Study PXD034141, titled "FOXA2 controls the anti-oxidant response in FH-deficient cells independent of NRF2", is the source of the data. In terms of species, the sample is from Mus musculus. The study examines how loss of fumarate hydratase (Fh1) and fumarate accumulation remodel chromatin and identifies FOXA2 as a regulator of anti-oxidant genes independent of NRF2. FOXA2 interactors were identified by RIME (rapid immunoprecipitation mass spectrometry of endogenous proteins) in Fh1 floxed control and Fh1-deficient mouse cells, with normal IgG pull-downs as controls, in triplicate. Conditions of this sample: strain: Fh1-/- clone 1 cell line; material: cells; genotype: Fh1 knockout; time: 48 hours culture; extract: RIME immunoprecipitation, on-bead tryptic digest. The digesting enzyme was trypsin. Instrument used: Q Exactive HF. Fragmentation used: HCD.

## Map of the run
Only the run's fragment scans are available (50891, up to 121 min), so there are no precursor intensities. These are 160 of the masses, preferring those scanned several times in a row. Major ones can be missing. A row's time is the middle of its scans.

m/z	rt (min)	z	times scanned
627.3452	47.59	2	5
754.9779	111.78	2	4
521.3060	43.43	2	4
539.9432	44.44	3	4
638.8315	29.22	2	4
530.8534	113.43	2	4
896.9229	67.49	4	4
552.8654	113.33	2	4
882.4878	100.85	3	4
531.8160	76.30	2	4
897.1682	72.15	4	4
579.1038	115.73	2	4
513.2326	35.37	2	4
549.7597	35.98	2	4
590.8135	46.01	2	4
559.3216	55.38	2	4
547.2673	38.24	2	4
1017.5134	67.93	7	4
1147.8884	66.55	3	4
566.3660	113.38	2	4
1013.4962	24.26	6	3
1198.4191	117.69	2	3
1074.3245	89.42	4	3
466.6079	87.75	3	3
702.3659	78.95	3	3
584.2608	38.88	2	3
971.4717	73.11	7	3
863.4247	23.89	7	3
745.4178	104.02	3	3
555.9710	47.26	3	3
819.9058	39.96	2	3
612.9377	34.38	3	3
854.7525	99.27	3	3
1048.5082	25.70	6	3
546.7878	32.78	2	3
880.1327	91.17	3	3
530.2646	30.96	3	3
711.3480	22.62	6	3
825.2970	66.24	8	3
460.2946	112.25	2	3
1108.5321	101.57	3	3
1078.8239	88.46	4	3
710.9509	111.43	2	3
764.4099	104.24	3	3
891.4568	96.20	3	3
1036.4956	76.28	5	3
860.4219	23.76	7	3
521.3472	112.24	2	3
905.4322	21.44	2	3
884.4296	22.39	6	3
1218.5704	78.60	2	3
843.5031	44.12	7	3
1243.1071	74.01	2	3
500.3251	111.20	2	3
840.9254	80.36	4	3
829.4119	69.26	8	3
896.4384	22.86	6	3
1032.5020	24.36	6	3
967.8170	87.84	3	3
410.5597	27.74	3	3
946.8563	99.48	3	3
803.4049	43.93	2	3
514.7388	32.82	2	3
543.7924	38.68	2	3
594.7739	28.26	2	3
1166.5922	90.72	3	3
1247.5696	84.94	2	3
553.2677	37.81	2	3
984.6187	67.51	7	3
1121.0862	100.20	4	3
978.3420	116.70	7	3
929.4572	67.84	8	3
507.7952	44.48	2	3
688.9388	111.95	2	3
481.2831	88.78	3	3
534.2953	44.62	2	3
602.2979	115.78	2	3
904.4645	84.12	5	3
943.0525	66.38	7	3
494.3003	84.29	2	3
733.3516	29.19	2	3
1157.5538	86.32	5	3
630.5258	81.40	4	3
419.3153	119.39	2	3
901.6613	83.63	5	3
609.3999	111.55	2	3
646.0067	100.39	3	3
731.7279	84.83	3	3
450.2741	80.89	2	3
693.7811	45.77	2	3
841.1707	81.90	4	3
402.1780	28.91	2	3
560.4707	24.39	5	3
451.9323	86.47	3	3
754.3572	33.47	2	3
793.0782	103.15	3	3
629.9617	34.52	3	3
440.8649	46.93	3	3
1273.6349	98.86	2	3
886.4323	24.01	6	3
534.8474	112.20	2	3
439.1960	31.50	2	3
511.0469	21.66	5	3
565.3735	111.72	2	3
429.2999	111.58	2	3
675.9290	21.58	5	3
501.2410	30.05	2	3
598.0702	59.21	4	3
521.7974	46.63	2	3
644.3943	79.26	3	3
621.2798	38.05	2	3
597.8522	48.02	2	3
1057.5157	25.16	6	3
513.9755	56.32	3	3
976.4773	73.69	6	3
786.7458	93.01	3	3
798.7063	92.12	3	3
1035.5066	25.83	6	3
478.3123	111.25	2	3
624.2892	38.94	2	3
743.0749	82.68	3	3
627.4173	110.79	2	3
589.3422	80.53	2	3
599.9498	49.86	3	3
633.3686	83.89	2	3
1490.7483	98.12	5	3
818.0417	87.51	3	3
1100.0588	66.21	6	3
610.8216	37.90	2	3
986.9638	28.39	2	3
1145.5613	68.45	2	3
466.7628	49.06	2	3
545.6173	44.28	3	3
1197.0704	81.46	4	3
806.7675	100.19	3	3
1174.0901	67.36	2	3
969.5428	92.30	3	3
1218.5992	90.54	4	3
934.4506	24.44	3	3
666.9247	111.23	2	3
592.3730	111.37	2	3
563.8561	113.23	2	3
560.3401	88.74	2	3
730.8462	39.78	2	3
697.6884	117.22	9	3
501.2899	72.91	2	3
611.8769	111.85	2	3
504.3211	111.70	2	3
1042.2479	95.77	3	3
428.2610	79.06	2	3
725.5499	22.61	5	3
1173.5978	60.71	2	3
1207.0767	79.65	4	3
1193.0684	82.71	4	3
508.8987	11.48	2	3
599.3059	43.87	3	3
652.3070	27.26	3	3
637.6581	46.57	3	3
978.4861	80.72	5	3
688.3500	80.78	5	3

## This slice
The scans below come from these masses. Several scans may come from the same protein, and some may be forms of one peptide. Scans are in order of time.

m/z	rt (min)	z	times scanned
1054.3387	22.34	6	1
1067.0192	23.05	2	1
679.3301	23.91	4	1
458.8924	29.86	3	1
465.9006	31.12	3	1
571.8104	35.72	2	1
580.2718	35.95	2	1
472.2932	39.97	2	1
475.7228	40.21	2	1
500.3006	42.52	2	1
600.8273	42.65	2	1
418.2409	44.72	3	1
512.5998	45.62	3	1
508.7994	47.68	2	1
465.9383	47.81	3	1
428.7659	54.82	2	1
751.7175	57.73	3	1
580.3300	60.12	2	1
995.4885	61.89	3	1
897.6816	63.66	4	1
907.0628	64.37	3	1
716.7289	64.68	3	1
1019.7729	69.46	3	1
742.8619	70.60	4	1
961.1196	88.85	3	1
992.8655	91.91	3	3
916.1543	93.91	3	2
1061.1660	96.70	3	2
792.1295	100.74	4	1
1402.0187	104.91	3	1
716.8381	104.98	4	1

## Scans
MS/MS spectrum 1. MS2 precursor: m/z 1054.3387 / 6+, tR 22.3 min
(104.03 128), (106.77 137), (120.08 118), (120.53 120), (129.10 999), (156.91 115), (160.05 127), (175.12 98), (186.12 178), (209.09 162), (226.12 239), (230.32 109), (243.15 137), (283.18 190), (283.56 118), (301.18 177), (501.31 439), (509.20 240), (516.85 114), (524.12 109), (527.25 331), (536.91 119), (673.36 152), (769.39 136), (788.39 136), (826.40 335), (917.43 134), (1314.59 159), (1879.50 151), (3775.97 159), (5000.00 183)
Peak labels: none
Rank 1: not identified

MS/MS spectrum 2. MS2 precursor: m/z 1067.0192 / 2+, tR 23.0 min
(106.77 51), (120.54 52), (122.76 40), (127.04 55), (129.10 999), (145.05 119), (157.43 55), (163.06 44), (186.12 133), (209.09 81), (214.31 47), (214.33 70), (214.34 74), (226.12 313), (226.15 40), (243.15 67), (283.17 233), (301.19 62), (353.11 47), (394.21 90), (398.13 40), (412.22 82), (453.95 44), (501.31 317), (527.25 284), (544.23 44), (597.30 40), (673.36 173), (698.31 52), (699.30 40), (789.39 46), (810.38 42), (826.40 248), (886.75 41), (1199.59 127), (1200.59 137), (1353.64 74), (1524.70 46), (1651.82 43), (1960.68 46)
Peak labels: none
Rank 1: none found

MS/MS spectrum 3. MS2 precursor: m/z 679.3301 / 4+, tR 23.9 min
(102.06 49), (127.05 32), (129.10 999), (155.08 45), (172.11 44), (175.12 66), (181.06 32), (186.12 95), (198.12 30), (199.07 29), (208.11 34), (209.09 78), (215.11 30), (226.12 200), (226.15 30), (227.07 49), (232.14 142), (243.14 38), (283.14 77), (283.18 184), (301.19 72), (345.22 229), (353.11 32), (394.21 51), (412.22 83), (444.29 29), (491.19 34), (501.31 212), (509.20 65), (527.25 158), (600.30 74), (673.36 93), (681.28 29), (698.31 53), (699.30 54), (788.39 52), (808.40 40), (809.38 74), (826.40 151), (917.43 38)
Peak labels: none
Rank 1: unassigned

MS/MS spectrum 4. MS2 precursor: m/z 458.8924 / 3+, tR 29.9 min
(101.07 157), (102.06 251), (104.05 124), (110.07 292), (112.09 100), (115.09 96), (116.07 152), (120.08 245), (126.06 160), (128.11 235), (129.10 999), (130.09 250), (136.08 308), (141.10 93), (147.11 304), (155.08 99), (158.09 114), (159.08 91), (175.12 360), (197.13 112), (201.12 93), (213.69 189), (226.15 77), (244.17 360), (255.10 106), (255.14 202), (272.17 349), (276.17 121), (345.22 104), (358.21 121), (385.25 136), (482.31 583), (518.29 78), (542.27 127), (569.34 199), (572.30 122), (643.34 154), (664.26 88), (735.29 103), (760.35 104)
Peak labels: imm M 104.05, imm R-NH3 112.09, y(1)-NH3 158.09, y(1) 175.12, y(2)-NH3 255.14, y(2) 272.17, y(5)-H2O 2+ 276.17, y(3) 385.25, y(4) 482.31, y(5) 569.34, b(6) 664.26, b(7) 735.29
Rank 1: SKMDSDAASPLPR
Reliability: 0.98

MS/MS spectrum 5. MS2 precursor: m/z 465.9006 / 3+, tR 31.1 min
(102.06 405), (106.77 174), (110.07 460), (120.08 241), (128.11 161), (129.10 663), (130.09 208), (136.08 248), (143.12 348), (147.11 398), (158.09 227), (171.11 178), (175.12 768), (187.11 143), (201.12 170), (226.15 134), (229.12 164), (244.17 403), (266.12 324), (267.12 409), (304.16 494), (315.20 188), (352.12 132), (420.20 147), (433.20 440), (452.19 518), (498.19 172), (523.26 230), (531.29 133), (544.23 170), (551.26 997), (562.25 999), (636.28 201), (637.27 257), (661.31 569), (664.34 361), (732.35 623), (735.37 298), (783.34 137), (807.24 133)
Peak labels: imm E 102.06, imm H 110.07, internal-AV-CO 143.12, y(1)-NH3 158.09, internal-AV 171.11, y(1) 175.12, internal-EV-CO 201.12, internal-EV 229.12, b(2) 266.12, y(2) 304.16, y(3) 433.20, b(4) 452.19, a(5) 523.26, y(4)-H2O 544.23, b(5) 551.26, y(4) 562.25, y(5) 661.31, b(6) 664.34, y(6) 732.35, b(7) 735.37
Rank 1: HQGEVLAVEEER
Reliability: 0.99

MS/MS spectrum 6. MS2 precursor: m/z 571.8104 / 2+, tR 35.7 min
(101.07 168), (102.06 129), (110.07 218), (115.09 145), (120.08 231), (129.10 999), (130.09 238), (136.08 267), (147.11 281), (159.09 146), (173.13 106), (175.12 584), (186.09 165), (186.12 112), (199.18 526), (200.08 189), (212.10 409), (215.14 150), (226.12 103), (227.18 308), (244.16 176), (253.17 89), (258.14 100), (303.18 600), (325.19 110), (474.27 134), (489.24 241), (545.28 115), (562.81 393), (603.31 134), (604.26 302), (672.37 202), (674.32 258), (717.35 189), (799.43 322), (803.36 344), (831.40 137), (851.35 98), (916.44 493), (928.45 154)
Peak labels: imm Q 101.07, imm E 102.06, y(1) 175.12, a(2) 199.18, b(2) 227.18, y(4) 545.28, precursor-H2O 2+ 562.81, y(5) 674.32, y(6) 803.36, y(7) 916.44
Rank 1: LLLEEQQNR
Reliability: 0.99

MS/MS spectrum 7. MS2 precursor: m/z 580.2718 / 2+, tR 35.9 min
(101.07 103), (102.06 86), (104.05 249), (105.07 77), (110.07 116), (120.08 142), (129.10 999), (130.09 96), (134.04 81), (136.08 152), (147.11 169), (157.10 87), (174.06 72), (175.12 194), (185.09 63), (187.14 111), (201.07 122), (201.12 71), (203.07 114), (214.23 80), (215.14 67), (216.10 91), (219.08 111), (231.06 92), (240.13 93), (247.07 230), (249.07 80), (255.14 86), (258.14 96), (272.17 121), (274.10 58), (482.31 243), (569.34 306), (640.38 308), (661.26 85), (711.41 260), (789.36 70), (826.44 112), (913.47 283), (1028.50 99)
Relative to scan 4, this peptide measures about 215.13 Da lighter. Shared peaks include that scan's y(1), y(2), y(4) and y(5).
Peak labels: imm M 104.05, internal-SP-CO 157.10, y(1) 175.12, internal-SP 185.09, internal-DS 203.07, a(2) 219.08, b(2) 247.07, y(2)-NH3 255.14, y(2) 272.17, internal-SDA 274.10, y(4) 482.31, y(5) 569.34, y(6) 640.38, y(7) 711.41, y(8) 826.44, y(9) 913.47, y(10) 1028.50
Rank 1: MDSDAASPLPR
Reliability: 0.99

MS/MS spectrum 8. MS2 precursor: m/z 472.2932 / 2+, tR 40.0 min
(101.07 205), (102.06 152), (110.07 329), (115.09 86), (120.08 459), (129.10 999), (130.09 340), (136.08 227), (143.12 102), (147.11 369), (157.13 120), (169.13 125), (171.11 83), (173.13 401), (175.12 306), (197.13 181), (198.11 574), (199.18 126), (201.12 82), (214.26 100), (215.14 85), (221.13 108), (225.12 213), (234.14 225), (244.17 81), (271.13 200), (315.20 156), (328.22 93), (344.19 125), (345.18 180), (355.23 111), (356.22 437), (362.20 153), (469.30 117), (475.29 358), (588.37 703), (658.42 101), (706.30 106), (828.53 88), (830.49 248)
Peak labels: imm Q 101.07, y(1)-H2O 129.10, y(1)-NH3 130.09, y(1) 147.11, y(2) 234.14, a(2) 328.22, y(3)-H2O 344.19, y(3)-NH3 345.18, internal-ILQ 355.23, b(2) 356.22, y(3) 362.20, b(3) 469.30, y(4) 475.29, y(5) 588.37, y(6) 830.49
Rank 1: LK[Glutaryl]ILQSK
Reliability: 0.90

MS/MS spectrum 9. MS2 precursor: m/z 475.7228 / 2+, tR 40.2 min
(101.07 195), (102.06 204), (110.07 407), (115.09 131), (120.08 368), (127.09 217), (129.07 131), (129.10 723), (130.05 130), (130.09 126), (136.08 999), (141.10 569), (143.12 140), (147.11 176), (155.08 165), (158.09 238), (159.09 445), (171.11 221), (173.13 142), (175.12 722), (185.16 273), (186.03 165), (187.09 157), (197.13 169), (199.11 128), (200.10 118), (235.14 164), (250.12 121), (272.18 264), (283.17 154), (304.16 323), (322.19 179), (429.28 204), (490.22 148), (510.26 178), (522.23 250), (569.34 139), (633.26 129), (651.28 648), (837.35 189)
Peak labels: imm E 102.06, y(1)-NH3 158.09, imm W 159.09, y(1) 175.12, a(2) 272.18, y(2) 304.16, y(4) 522.23, y(5)-H2O 633.26, y(5) 651.28, y(6) 837.35
Rank 1: LWESMER
Reliability: 0.98

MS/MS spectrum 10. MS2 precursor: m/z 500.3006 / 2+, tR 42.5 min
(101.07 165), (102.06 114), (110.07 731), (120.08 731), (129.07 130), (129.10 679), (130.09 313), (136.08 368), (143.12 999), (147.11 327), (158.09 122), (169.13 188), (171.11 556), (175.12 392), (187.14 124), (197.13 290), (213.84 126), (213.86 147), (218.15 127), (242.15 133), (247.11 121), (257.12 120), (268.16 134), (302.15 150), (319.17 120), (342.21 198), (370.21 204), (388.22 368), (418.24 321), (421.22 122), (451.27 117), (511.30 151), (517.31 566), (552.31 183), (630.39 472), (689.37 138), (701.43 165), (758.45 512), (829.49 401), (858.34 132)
Peak labels: internal-AG-CO 101.07, internal-AG 129.07, a(2) 143.12, y(1)-NH3 158.09, b(2) 171.11, y(1) 175.12, b(3) 242.15, y(3)-NH3 302.15, y(3) 319.17, y(7)-H2O 2+ 342.21, b(5) 370.21, y(4) 418.24, y(5) 517.31, y(6) 630.39, y(7) 701.43, y(8) 758.45, y(9) 829.49
Rank 1: GLAGAIVVSGR
Reliability: 0.99

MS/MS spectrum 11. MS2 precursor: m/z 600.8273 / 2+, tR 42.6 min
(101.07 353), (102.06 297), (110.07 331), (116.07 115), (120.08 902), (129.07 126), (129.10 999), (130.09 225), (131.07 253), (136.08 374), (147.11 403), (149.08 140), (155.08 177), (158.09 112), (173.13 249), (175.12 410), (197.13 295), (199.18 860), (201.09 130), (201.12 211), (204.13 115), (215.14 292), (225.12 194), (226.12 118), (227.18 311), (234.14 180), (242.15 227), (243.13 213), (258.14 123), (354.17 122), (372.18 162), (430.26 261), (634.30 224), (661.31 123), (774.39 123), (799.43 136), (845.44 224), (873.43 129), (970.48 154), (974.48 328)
Peak labels: imm Q 101.07, imm E 102.06, y(1)-H2O 129.10, y(1)-NH3 130.09, y(1) 147.11, a(2) 199.18, b(2) 227.18, y(2)-NH3 258.14, y(5) 661.31, y(6) 774.39, y(7) 845.44, y(8) 974.48
Rank 1: LLEALQEEQK
Reliability: 0.99

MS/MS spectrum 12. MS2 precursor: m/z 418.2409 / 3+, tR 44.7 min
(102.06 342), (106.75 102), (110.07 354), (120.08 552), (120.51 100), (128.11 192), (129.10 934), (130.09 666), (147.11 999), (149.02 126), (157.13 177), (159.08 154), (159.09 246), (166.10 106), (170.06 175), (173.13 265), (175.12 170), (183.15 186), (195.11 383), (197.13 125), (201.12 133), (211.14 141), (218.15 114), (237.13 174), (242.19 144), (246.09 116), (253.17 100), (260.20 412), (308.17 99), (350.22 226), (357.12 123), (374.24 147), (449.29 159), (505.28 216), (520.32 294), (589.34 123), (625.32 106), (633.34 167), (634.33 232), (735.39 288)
Peak labels: imm E 102.06, imm H 110.07, y(1)-H2O 129.10, y(1)-NH3 130.09, y(1) 147.11, y(2)-H2O 242.19, y(2) 260.20, internal-HVA 308.17, b(3) 350.22, y(3) 374.24, b(4) 449.29, y(4) 505.28, b(5) 520.32, y(5) 634.33
Rank 1: LVHVAVEMNLK
Reliability: 0.99

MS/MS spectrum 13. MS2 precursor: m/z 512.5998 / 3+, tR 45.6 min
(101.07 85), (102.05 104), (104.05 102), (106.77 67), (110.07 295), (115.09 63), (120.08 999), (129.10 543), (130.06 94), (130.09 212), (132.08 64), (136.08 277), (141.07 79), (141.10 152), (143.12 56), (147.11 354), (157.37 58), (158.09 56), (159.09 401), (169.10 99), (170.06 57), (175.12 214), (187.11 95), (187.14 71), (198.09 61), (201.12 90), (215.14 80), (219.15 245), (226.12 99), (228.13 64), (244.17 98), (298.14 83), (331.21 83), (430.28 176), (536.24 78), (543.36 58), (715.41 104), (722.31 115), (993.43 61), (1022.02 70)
Peak labels: imm E 102.05, imm Y 136.08, y(1)-NH3 158.09, y(1) 175.12, y(3) 331.21, y(4) 430.28, b(4) 536.24, y(5) 543.36, y(7) 715.41, b(6) 722.31, b(9) 993.43
Rank 1: TRYN[Deamidated]GEVGDIVVGR
Reliability: 0.95

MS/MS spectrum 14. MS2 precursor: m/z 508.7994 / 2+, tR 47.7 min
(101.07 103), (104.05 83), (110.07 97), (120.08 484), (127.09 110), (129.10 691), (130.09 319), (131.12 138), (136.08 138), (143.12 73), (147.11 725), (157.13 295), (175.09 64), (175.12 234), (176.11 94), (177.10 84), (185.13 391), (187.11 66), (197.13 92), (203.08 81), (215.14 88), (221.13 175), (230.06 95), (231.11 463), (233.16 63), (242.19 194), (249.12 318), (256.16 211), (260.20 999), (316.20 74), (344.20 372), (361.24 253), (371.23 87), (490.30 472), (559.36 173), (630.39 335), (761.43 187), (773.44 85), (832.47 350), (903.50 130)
Peak labels: imm M 104.05, a(2) 157.13, y(1) 175.12, b(2) 185.13, b(3) 256.16, y(5) 559.36, y(6) 630.39, y(7) 761.43, y(8) 832.47, y(9) 903.50
Rank 1: LAAMATLVAR
Reliability: 0.99

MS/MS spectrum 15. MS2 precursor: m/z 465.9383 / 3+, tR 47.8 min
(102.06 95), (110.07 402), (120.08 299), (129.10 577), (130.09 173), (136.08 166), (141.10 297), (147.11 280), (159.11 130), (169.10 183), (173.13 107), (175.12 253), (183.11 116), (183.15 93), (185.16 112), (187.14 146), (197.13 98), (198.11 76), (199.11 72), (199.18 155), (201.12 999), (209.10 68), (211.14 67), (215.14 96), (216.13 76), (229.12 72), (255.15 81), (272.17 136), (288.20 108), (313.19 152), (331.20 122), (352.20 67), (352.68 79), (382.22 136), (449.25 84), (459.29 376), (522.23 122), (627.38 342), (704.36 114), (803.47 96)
Peak labels: y(1)-H2O 129.10, y(1)-NH3 130.09, a(2) 141.10, y(1) 147.11, b(2) 169.10, internal-PSK 313.19, y(4) 459.29, y(6) 627.38
Rank 1: APLSWLTPAPSKK
Reliability: 0.90

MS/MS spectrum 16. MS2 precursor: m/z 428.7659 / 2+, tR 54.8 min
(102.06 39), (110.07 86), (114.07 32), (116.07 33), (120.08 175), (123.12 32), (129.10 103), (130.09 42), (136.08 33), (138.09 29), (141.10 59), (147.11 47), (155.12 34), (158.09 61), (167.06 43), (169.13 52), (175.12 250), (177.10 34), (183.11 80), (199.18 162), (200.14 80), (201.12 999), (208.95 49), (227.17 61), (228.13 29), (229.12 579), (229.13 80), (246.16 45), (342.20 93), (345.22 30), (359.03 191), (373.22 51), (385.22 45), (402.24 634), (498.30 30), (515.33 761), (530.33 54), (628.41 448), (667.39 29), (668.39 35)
Peak labels: y(1)-NH3 158.09, y(1) 175.12, internal-LL-CO 199.18, a(2) 201.12, internal-LL 227.17, internal-GVA 228.13, b(2) 229.12, y(2)-NH3 229.13, y(2) 246.16, b(3) 342.20, y(3) 345.22, y(4)-NH3 385.22, y(4) 402.24, y(5)-NH3 498.30, y(5) 515.33, y(6) 628.41
Rank 1: DLLLGVAR
Reliability: 0.99

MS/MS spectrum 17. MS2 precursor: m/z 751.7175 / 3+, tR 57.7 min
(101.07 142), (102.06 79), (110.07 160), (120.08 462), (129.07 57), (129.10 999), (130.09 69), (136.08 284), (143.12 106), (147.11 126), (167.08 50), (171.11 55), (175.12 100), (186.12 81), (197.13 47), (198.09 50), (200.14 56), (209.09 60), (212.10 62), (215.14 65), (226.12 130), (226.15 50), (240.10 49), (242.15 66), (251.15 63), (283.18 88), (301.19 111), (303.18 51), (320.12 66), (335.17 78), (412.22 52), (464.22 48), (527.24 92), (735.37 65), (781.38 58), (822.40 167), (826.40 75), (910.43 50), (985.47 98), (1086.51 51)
Peak labels: imm Q 101.07, imm E 102.06, y(1)-H2O 129.10, y(1)-NH3 130.09, imm Y 136.08, y(1) 147.11, y(3) 335.17, y(4) 464.22, y(7) 735.37, y(8) 822.40, y(9) 985.47, y(10) 1086.51
Rank 1: LKEQILQADQTYSSALEGMK
Reliability: 0.90

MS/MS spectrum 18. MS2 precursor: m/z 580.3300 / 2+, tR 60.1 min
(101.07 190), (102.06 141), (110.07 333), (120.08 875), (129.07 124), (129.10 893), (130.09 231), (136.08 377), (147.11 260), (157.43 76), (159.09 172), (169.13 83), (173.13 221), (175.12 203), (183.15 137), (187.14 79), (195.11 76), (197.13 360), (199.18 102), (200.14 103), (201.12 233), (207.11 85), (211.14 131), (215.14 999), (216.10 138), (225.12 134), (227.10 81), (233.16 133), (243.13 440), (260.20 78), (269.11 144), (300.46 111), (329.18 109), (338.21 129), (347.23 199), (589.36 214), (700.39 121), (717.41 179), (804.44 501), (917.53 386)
Peak labels: imm Q 101.07, a(1) 102.06, y(1)-H2O 129.10, y(1)-NH3 130.09, y(1) 147.11, internal-LS-CO 173.13, internal-LS 201.12, a(2) 215.14, internal-SQ 216.10, b(2)-H2O 225.12, b(2) 243.13, y(2) 260.20, internal-LSQ 329.18, b(3)-H2O 338.21, y(3) 347.23, y(5) 589.36, y(6)-NH3 700.39, y(6) 717.41, y(7) 804.44, y(8) 917.53
Rank 1: EILSQLESLK
Reliability: 0.99

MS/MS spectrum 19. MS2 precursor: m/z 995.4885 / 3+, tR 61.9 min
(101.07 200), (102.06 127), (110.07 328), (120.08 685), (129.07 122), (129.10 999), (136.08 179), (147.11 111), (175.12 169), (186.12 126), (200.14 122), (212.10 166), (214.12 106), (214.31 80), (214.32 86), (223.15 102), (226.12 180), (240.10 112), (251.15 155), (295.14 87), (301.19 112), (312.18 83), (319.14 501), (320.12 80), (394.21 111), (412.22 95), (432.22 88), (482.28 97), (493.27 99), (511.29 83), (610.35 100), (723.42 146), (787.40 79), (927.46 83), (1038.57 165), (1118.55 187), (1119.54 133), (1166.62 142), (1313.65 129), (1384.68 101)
Peak labels: imm Q 101.07, imm E 102.06, imm H 110.07, y(1) 175.12, y(2) 312.18, internal-TAM[Oxidation] 320.12, b(4)-H2O 394.21, b(4) 412.22, y(4) 482.28, b(5)-H2O 493.27, b(5) 511.29, y(6) 723.42, y(9) 1038.57, y(11) 1166.62, y(12) 1313.65, y(13) 1384.68
Rank 1: VPQSVVDDEDSSLQTAM[Oxidation]GASLDLQGLHR
Reliability: 0.90

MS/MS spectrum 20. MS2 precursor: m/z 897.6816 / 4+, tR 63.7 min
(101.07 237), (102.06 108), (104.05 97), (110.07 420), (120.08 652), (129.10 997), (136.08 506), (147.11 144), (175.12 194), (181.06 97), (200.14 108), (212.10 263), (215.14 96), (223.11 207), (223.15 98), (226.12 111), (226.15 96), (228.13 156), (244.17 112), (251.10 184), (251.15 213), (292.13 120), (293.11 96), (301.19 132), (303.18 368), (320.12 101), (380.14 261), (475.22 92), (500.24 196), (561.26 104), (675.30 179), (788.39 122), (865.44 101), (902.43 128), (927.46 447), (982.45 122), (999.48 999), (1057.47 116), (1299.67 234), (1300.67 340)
Peak labels: none
Rank 1: not identified

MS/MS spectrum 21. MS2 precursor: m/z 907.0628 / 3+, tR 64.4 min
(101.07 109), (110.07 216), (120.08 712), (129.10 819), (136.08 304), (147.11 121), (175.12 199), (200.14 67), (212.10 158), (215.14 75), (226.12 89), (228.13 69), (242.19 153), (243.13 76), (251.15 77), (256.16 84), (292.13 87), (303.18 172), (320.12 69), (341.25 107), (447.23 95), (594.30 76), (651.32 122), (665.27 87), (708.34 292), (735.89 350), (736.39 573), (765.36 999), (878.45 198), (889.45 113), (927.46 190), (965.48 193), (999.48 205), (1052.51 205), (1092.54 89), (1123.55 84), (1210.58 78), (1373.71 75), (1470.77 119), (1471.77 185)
Peak labels: none
Rank 1: no confident match

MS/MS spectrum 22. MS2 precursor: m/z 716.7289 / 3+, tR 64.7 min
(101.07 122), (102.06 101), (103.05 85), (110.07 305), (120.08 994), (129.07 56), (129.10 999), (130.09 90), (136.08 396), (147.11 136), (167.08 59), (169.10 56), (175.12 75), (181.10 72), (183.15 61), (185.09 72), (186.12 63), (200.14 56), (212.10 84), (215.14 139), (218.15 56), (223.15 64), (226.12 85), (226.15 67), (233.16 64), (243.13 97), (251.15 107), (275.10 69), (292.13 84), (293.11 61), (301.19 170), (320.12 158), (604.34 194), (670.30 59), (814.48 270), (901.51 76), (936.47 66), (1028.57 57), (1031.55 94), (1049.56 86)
Peak labels: imm E 102.06, imm H 110.07, y(1) 175.12, a(2) 215.14, b(2) 243.13, y(6) 604.34, y(8) 814.48, y(9) 901.51, b(9) 936.47, b(10)-H2O 1031.55, b(10) 1049.56
Rank 1: LELGLHEGSLPTSPLGSIATR
Reliability: 0.90

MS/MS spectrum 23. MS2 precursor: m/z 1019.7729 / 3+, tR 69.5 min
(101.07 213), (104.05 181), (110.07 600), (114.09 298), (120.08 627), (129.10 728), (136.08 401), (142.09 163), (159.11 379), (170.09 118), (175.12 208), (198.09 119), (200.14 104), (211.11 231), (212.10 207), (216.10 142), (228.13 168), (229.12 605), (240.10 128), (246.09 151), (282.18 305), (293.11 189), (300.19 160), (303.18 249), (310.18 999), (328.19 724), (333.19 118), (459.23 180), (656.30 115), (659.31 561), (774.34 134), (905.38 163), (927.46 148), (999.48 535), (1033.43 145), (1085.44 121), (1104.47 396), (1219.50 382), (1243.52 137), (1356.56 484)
Peak labels: imm Q 101.07, imm M 104.05, imm H 110.07, a(1) 114.09, imm Y 136.08, b(1) 142.09, y(1) 175.12, internal-NT-H2O 198.09, b(2)-H2O 211.11, internal-NT 216.10, b(2) 229.12, internal-MN 246.09, a(3) 300.19, b(3)-H2O 310.18, b(3) 328.19, y(3) 333.19, b(4) 459.23, b(6)-H2O 656.30, y(5) 659.31, y(6) 774.34, y(7) 905.38, y(8) 1033.43, y(18) 2+ 1085.44, y(9) 1104.47, y(10) 1219.50, y(11) 1356.56
Rank 1: [Acetyl]-VSVMNTVDTSHEDMIHDAQMDYYGTR
Reliability: 0.99

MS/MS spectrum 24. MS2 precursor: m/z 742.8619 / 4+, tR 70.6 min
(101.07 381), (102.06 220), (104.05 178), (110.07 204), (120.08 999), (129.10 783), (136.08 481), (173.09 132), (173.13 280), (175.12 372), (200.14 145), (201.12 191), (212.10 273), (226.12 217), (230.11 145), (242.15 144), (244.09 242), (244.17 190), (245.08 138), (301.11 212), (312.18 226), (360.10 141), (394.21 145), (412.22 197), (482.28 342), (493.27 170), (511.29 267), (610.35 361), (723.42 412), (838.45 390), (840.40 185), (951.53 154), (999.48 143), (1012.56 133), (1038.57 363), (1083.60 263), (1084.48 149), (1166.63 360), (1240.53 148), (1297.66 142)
Compared with scan 19, this peptide measures about 16.03 Da lighter. Shared peaks include that scan's b(4), b(5), y(1), y(2), y(4), y(6), y(9) and y(11).
Peak labels: imm Q 101.07, imm E 102.06, imm M 104.05, imm H 110.07, internal-TA 173.09, internal-SL-CO 173.13, y(1) 175.12, internal-SL 201.12, internal-QT-H2O 212.10, internal-PQ 226.12, internal-QT 230.11, internal-LQ 242.15, internal-DE 245.08, y(2) 312.18, internal-DDE 360.10, b(4)-H2O 394.21, b(4) 412.22, y(4) 482.28, b(5)-H2O 493.27, b(5) 511.29, b(6) 610.35, y(6) 723.42, y(7) 838.45, b(8) 840.40, y(8) 951.53, y(9) 1038.57, b(10) 1084.48, y(11) 1166.63, b(12)-H2O 1240.53, y(12) 1297.66
Rank 1: VPQSVVDDEDSSLQTAMGASLDLQGLHR
Reliability: 0.99

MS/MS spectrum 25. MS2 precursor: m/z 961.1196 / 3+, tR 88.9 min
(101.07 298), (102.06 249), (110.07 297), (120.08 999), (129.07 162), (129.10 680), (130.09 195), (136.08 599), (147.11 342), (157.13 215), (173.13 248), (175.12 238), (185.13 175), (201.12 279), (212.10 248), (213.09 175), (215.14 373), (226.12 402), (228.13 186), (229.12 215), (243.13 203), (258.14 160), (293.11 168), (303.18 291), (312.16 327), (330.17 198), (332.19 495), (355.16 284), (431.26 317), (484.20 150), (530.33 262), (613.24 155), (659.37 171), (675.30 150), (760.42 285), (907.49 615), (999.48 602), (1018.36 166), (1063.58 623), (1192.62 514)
Peak labels: imm Q 101.07, a(1) 102.06, imm F 120.08, y(1)-H2O 129.10, y(1)-NH3 130.09, y(1) 147.11, internal-TV-CO 173.13, internal-TV 201.12, a(2) 215.14, internal-PQ 226.12, internal-VE 229.12, b(2) 243.13, y(2)-NH3 258.14, internal-VET-H2O 312.16, internal-VET 330.17, y(3) 332.19, internal-PQE 355.16, y(4) 431.26, internal-PQEE 484.20, y(5) 530.33, internal-PQEEE 613.24, y(6) 659.37, y(7) 760.42, y(8) 907.49, y(10) 1063.58, y(11) 1192.62
Rank 1: ELPQEEEEEM[Oxidation]VETVEGVFTEVVGQK with an M+1 precursor
Reliability: 0.90

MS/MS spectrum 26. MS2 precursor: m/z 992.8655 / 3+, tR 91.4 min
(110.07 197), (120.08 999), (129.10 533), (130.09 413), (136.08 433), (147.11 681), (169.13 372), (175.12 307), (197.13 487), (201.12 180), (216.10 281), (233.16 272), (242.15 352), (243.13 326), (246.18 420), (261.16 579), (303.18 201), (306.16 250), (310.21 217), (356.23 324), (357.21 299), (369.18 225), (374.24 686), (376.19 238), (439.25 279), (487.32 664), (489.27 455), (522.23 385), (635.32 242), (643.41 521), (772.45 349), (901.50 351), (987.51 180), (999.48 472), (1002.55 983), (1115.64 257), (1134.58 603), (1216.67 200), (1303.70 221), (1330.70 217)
Peak labels: imm F 120.08, y(1)-H2O 129.10, y(1)-NH3 130.09, y(1) 147.11, internal-PV-CO 169.13, internal-PV 197.13, a(2) 233.16, internal-LQ 242.15, internal-IE 243.13, y(2) 246.18, b(2) 261.16, internal-PVI 310.21, b(3)-H2O 356.23, y(3)-NH3 357.21, b(3) 374.24, internal-FLD 376.19, internal-PVIE 439.25, y(4) 487.32, b(4) 489.27, y(6) 643.41, y(7) 772.45, y(8) 901.50, b(9) 987.51, y(9) 1002.55, y(10) 1115.64, b(10) 1134.58, y(11) 1216.67, y(12) 1303.70, b(12) 1330.70
Rank 1: IFLDLQAEGFPVIETSTLTEEGVIQVK
Reliability: 0.99

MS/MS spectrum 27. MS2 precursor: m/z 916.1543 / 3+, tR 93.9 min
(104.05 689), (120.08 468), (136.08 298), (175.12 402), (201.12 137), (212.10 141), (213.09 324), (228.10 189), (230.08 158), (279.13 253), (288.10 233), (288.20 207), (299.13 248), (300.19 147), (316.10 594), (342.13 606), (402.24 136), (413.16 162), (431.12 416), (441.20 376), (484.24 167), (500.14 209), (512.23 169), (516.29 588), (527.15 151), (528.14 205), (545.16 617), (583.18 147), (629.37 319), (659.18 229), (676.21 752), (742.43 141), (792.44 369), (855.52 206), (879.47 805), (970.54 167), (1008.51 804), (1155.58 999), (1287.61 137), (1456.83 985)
Peak labels: imm F 120.08, imm Y 136.08, y(1) 175.12, b(3)-H2O 228.10, b(4)-H2O 299.13, internal-SLV 300.19, internal-PDE 342.13, internal-APDE 413.16, internal-PDEV 441.20, y(6) 742.43, y(7) 855.52, y(8) 970.54, y(12) 1456.83
Rank 1: SGTAYSLVAPDEVPYLLDLHLFLGR
Reliability: 0.60

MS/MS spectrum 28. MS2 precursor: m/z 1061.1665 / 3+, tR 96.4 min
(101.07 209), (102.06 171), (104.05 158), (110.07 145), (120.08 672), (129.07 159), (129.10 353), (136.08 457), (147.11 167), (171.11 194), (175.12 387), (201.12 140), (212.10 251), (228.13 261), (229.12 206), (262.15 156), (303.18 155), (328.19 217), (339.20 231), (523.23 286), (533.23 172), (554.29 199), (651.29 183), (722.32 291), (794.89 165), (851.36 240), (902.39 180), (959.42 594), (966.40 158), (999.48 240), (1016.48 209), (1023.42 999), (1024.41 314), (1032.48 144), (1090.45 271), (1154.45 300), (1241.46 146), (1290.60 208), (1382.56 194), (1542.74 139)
Peak labels: imm Q 101.07, imm E 102.06, imm M 104.05, imm F 120.08, internal-GA 129.07, b(2) 171.11, y(1) 175.12, internal-LS 201.12, internal-QV 228.13, internal-LD 229.12, y(2) 262.15, internal-VLD 328.19, b(4)-H2O 339.20, y(4) 523.23, internal-FEQQ 533.23, b(7)-H2O 554.29, y(5) 651.29, y(6) 722.32, y(7) 851.36, y(8)-CH4SO 902.39, y(9)-CH4SO 959.42, y(8) 966.40, y(9) 1023.42, y(10)-CH4SO 1090.45, y(10) 1154.45, y(12) 1382.56
Rank 1: GLSVSGAGGAFEQQVAGAVLDLMGDEAQNM[Oxidation]SR
Reliability: 0.90

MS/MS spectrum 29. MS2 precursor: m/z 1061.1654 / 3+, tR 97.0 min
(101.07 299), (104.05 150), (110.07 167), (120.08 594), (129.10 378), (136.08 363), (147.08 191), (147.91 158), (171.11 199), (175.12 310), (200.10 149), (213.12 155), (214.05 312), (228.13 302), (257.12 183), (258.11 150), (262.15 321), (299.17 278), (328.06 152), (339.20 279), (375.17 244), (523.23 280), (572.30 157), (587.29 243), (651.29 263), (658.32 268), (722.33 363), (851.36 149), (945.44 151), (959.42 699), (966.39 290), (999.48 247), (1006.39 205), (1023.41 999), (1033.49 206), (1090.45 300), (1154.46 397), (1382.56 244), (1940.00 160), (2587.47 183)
The same precursor as scan 28. Recurring here: that scan's y(4), y(5), y(6), y(7), y(8), y(9), y(10) and y(12).
Peak labels: imm Q 101.07, imm M 104.05, imm F 120.08, b(2) 171.11, y(1) 175.12, internal-AQ 200.10, internal-QV 228.13, internal-QQ 257.12, internal-EQ 258.11, y(2) 262.15, internal-QVA 299.17, b(4)-H2O 339.20, y(4) 523.23, b(7) 572.30, y(5)-CH4SO 587.29, y(5) 651.29, y(6)-CH4SO 658.32, y(6) 722.33, y(7) 851.36, y(9)-CH4SO 959.42, y(8) 966.39, y(9)-NH3 1006.39, y(9) 1023.41, b(12) 1033.49, y(10)-CH4SO 1090.45, y(10) 1154.46, y(12) 1382.56
Rank 1: GLSVSGAGGAFEQQVAGAVLDLMGDEAQNM[Oxidation]SR
Reliability: 0.90

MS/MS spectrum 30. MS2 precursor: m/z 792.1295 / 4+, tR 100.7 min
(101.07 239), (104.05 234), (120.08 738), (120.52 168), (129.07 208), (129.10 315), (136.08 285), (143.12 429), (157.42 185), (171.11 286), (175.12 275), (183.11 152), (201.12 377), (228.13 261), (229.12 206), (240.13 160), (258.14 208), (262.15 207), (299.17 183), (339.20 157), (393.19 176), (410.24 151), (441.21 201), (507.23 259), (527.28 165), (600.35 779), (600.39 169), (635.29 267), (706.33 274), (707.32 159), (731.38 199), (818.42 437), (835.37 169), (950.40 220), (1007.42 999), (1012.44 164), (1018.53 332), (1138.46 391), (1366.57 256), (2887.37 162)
Compared with scan 29, the neutral mass is about 15.99 Da lighter. The peaks in common include scan 29's b(2), y(1) and y(2). Moved by the same mass: that scan's y(4) to 507.23, y(5) to 635.29, y(6) to 706.33, y(7) to 835.37, y(8) to 950.40.
Peak labels: imm Q 101.07, imm M 104.05, imm F 120.08, internal-GA 129.07, a(2) 143.12, b(2) 171.11, y(1) 175.12, internal-LS-H2O 183.11, internal-LS 201.12, internal-QV 228.13, b(3)-H2O 240.13, b(3) 258.14, y(2) 262.15, internal-QVA 299.17, b(4)-H2O 339.20, y(3) 393.19, y(4) 507.23, y(5) 635.29, y(6) 706.33, y(7) 835.37, y(8) 950.40, y(9) 1007.42, y(10) 1138.46, y(12) 1366.57
Rank 1: GLSVSGAGGAFEQQVAGAVLDLMGDEAQNMSR
Reliability: 0.90
Looks chimeric with: DLSAAGIGLLAAATQSLSMPASLGR/3 at m/z 791.09, with b(2) 229.12, y(6) 600.35, y(7) 731.38, y(8) 818.42, y(10) 1018.53

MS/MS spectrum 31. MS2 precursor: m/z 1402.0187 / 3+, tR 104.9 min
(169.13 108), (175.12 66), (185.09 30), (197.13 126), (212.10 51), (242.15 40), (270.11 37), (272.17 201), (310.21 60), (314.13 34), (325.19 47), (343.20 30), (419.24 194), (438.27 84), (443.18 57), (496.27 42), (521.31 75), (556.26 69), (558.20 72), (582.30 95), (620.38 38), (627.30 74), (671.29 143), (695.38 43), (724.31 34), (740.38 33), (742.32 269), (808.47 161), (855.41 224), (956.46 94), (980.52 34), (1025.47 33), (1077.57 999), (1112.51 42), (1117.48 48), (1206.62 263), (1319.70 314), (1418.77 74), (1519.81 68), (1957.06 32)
Peak labels: internal-PV-CO 169.13, y(1) 175.12, a(2) 185.09, internal-PV 197.13, internal-LQ 242.15, internal-PGD 270.11, y(2) 272.17, internal-PVL 310.21, internal-PSE 314.13, internal-LQT-H2O 325.19, internal-LQT 343.20, y(3) 419.24, internal-PVLQ 438.27, internal-PSEE 443.18, internal-PGDLL 496.27, internal-PSEEL 556.26, b(5) 558.20, y(4) 582.30, internal-PSEELA 627.30, b(6) 671.29, y(5) 695.38, b(7)-H2O 724.31, b(7) 742.32, y(6) 808.47, b(8) 855.41, b(9) 956.46, y(8) 980.52, b(10)-H2O 1025.47, y(9) 1077.57, b(11)-H2O 1112.51, y(10) 1206.62, y(11) 1319.70, y(12) 1418.77, y(13) 1519.81, y(17) 1957.06
Rank 1: DPSEELALTSSPN[Deamidated]FSQEDLGEPVLQTVLEPGDLLYFPR
Reliability: 0.40
Alternative assignments: DPSEELALTSSPNFSQEDLGEPVLQTVLEPGDLLYFPR with an M+1 precursor (confidence 0.35); DPSEELALTSSPNFSQ[Deamidated]EDLGEPVLQTVLEPGDLLYFPR (confidence 0.10)
The extra dalton could be deamidation or an isotope peak.

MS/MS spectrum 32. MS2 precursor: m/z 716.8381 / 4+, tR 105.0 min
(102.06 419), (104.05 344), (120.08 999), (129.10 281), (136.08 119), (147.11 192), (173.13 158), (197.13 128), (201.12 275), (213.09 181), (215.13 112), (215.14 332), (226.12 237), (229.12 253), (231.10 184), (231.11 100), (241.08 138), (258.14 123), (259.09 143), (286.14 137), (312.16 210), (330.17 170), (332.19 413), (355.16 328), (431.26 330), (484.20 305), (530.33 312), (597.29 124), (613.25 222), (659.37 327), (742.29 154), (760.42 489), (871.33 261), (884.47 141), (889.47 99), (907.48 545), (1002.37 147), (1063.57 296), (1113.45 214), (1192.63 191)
Peak labels: a(1) 102.06, imm M 104.05, imm F 120.08, y(1)-H2O 129.10, y(1) 147.11, internal-TV-CO 173.13, internal-TV 201.12, internal-ET-H2O 213.09, a(2) 215.14, internal-PQ 226.12, internal-VE 229.12, internal-ET 231.10, internal-MV 231.11, internal-EE-H2O 241.08, y(2)-NH3 258.14, internal-EE 259.09, internal-VEG 286.14, internal-VET-H2O 312.16, internal-VET 330.17, y(3) 332.19, internal-PQE 355.16, y(4) 431.26, internal-PQEE 484.20, y(5) 530.33, b(5) 597.29, internal-PQEEE 613.25, y(6) 659.37, internal-PQEEEE 742.29, y(7) 760.42, y(8)-H2O 889.47, y(8) 907.48, y(10) 1063.57, b(9) 1113.45, y(11) 1192.63
Rank 1: ELPQEEEEEMVETVEGVFTEVVGQK
Reliability: 0.90

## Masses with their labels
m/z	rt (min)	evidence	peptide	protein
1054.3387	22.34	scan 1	unknown	-
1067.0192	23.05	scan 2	unknown	-
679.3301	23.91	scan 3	unknown	-
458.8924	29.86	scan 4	SKMDSDAASPLPR	Phldb1
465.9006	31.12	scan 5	HQGEVLAVEEER	Phldb1
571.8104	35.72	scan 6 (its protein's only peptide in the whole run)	LLLEEQQNR	Ankrd26 (rests on one peptide)
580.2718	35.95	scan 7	MDSDAASPLPR	Phldb1
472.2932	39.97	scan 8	LK[Glutaryl]ILQSK	Gtpbp4 (or a close relative)
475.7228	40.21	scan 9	LWESMER	Phldb1
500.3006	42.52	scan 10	GLAGAIVVSGR	Phldb1
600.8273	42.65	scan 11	LLEALQEEQK	Cep63
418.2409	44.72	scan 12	LVHVAVEMNLK	Ddx54
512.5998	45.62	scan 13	TRYN[Deamidated]GEVGDIVVGR	Exosc2
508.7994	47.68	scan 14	LAAMATLVAR	Nsun5
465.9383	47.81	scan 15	APLSWLTPAPSKK	Isg20l2
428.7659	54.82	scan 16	DLLLGVAR	Cep120
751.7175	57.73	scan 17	LKEQILQADQTYSSALEGMK	Cep63
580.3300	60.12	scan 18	EILSQLESLK	Cep63
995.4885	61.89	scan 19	VPQSVVDDEDSSLQTAM[Oxidation]GASLDLQGLHR	Ddx54
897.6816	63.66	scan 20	unknown	-
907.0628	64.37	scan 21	unknown	-
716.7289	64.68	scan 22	LELGLHEGSLPTSPLGSIATR	a variant or close relative of Cep63
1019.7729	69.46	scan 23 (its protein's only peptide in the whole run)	[Acetyl]-VSVMNTVDTSHEDMIHDAQMDYYGTR	Sec13 (rests on one peptide)
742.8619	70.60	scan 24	VPQSVVDDEDSSLQTAMGASLDLQGLHR	Ddx54
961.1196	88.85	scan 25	ELPQEEEEEM[Oxidation]VETVEGVFTEVVGQK with an M+1 precursor	Ddx54
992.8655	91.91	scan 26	IFLDLQAEGFPVIETSTLTEEGVIQVK	Gtpbp4
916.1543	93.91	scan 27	SGTAYSLVAPDEVPYLLDLHLFLGR (uncertain)	Ddx54, if the peptide is right
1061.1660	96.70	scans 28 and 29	GLSVSGAGGAFEQQVAGAVLDLMGDEAQNM[Oxidation]SR	Ddx54
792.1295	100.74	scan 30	GLSVSGAGGAFEQQVAGAVLDLMGDEAQNMSR	Ddx54
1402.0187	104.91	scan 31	DPSEELALTSSPN[Deamidated]FSQEDLGEPVLQTVLEPGDLLYFPR (uncertain)	Riox1
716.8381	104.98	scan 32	ELPQEEEEEMVETVEGVFTEVVGQK	Ddx54

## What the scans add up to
- Scans 4, 5, 7, 9 and 10: 5 peptides of Pleckstrin homology-like domain family B member 1 (Phldb1, Q6PDH0). These scans cover residues 658-668, 680-686, 714-725 and 968-980 of its 1371 residues.
- Scans 8 and 26: 2 peptides of GTP-binding protein 4 (Gtpbp4, Q99ME9). These scans cover residues 306-332 and 493-499 of its 634 residues. 1 of the peptides could also come from a close relative.
- Scans 11, 17, 18 and 22: 4 peptides of Centrosomal protein of 63 kDa (Cep63, Q3UPP8) or of its close relatives.
- Scans 12, 19, 24, 25, 28, 29, 30 and 32: 4 peptides of ATP-dependent RNA helicase DDX54 (Ddx54, Q8K4L0). These scans cover residues 226-236, 484-511, 624-648 and 686-717 of its 874 residues. Scan 27 may belong here too.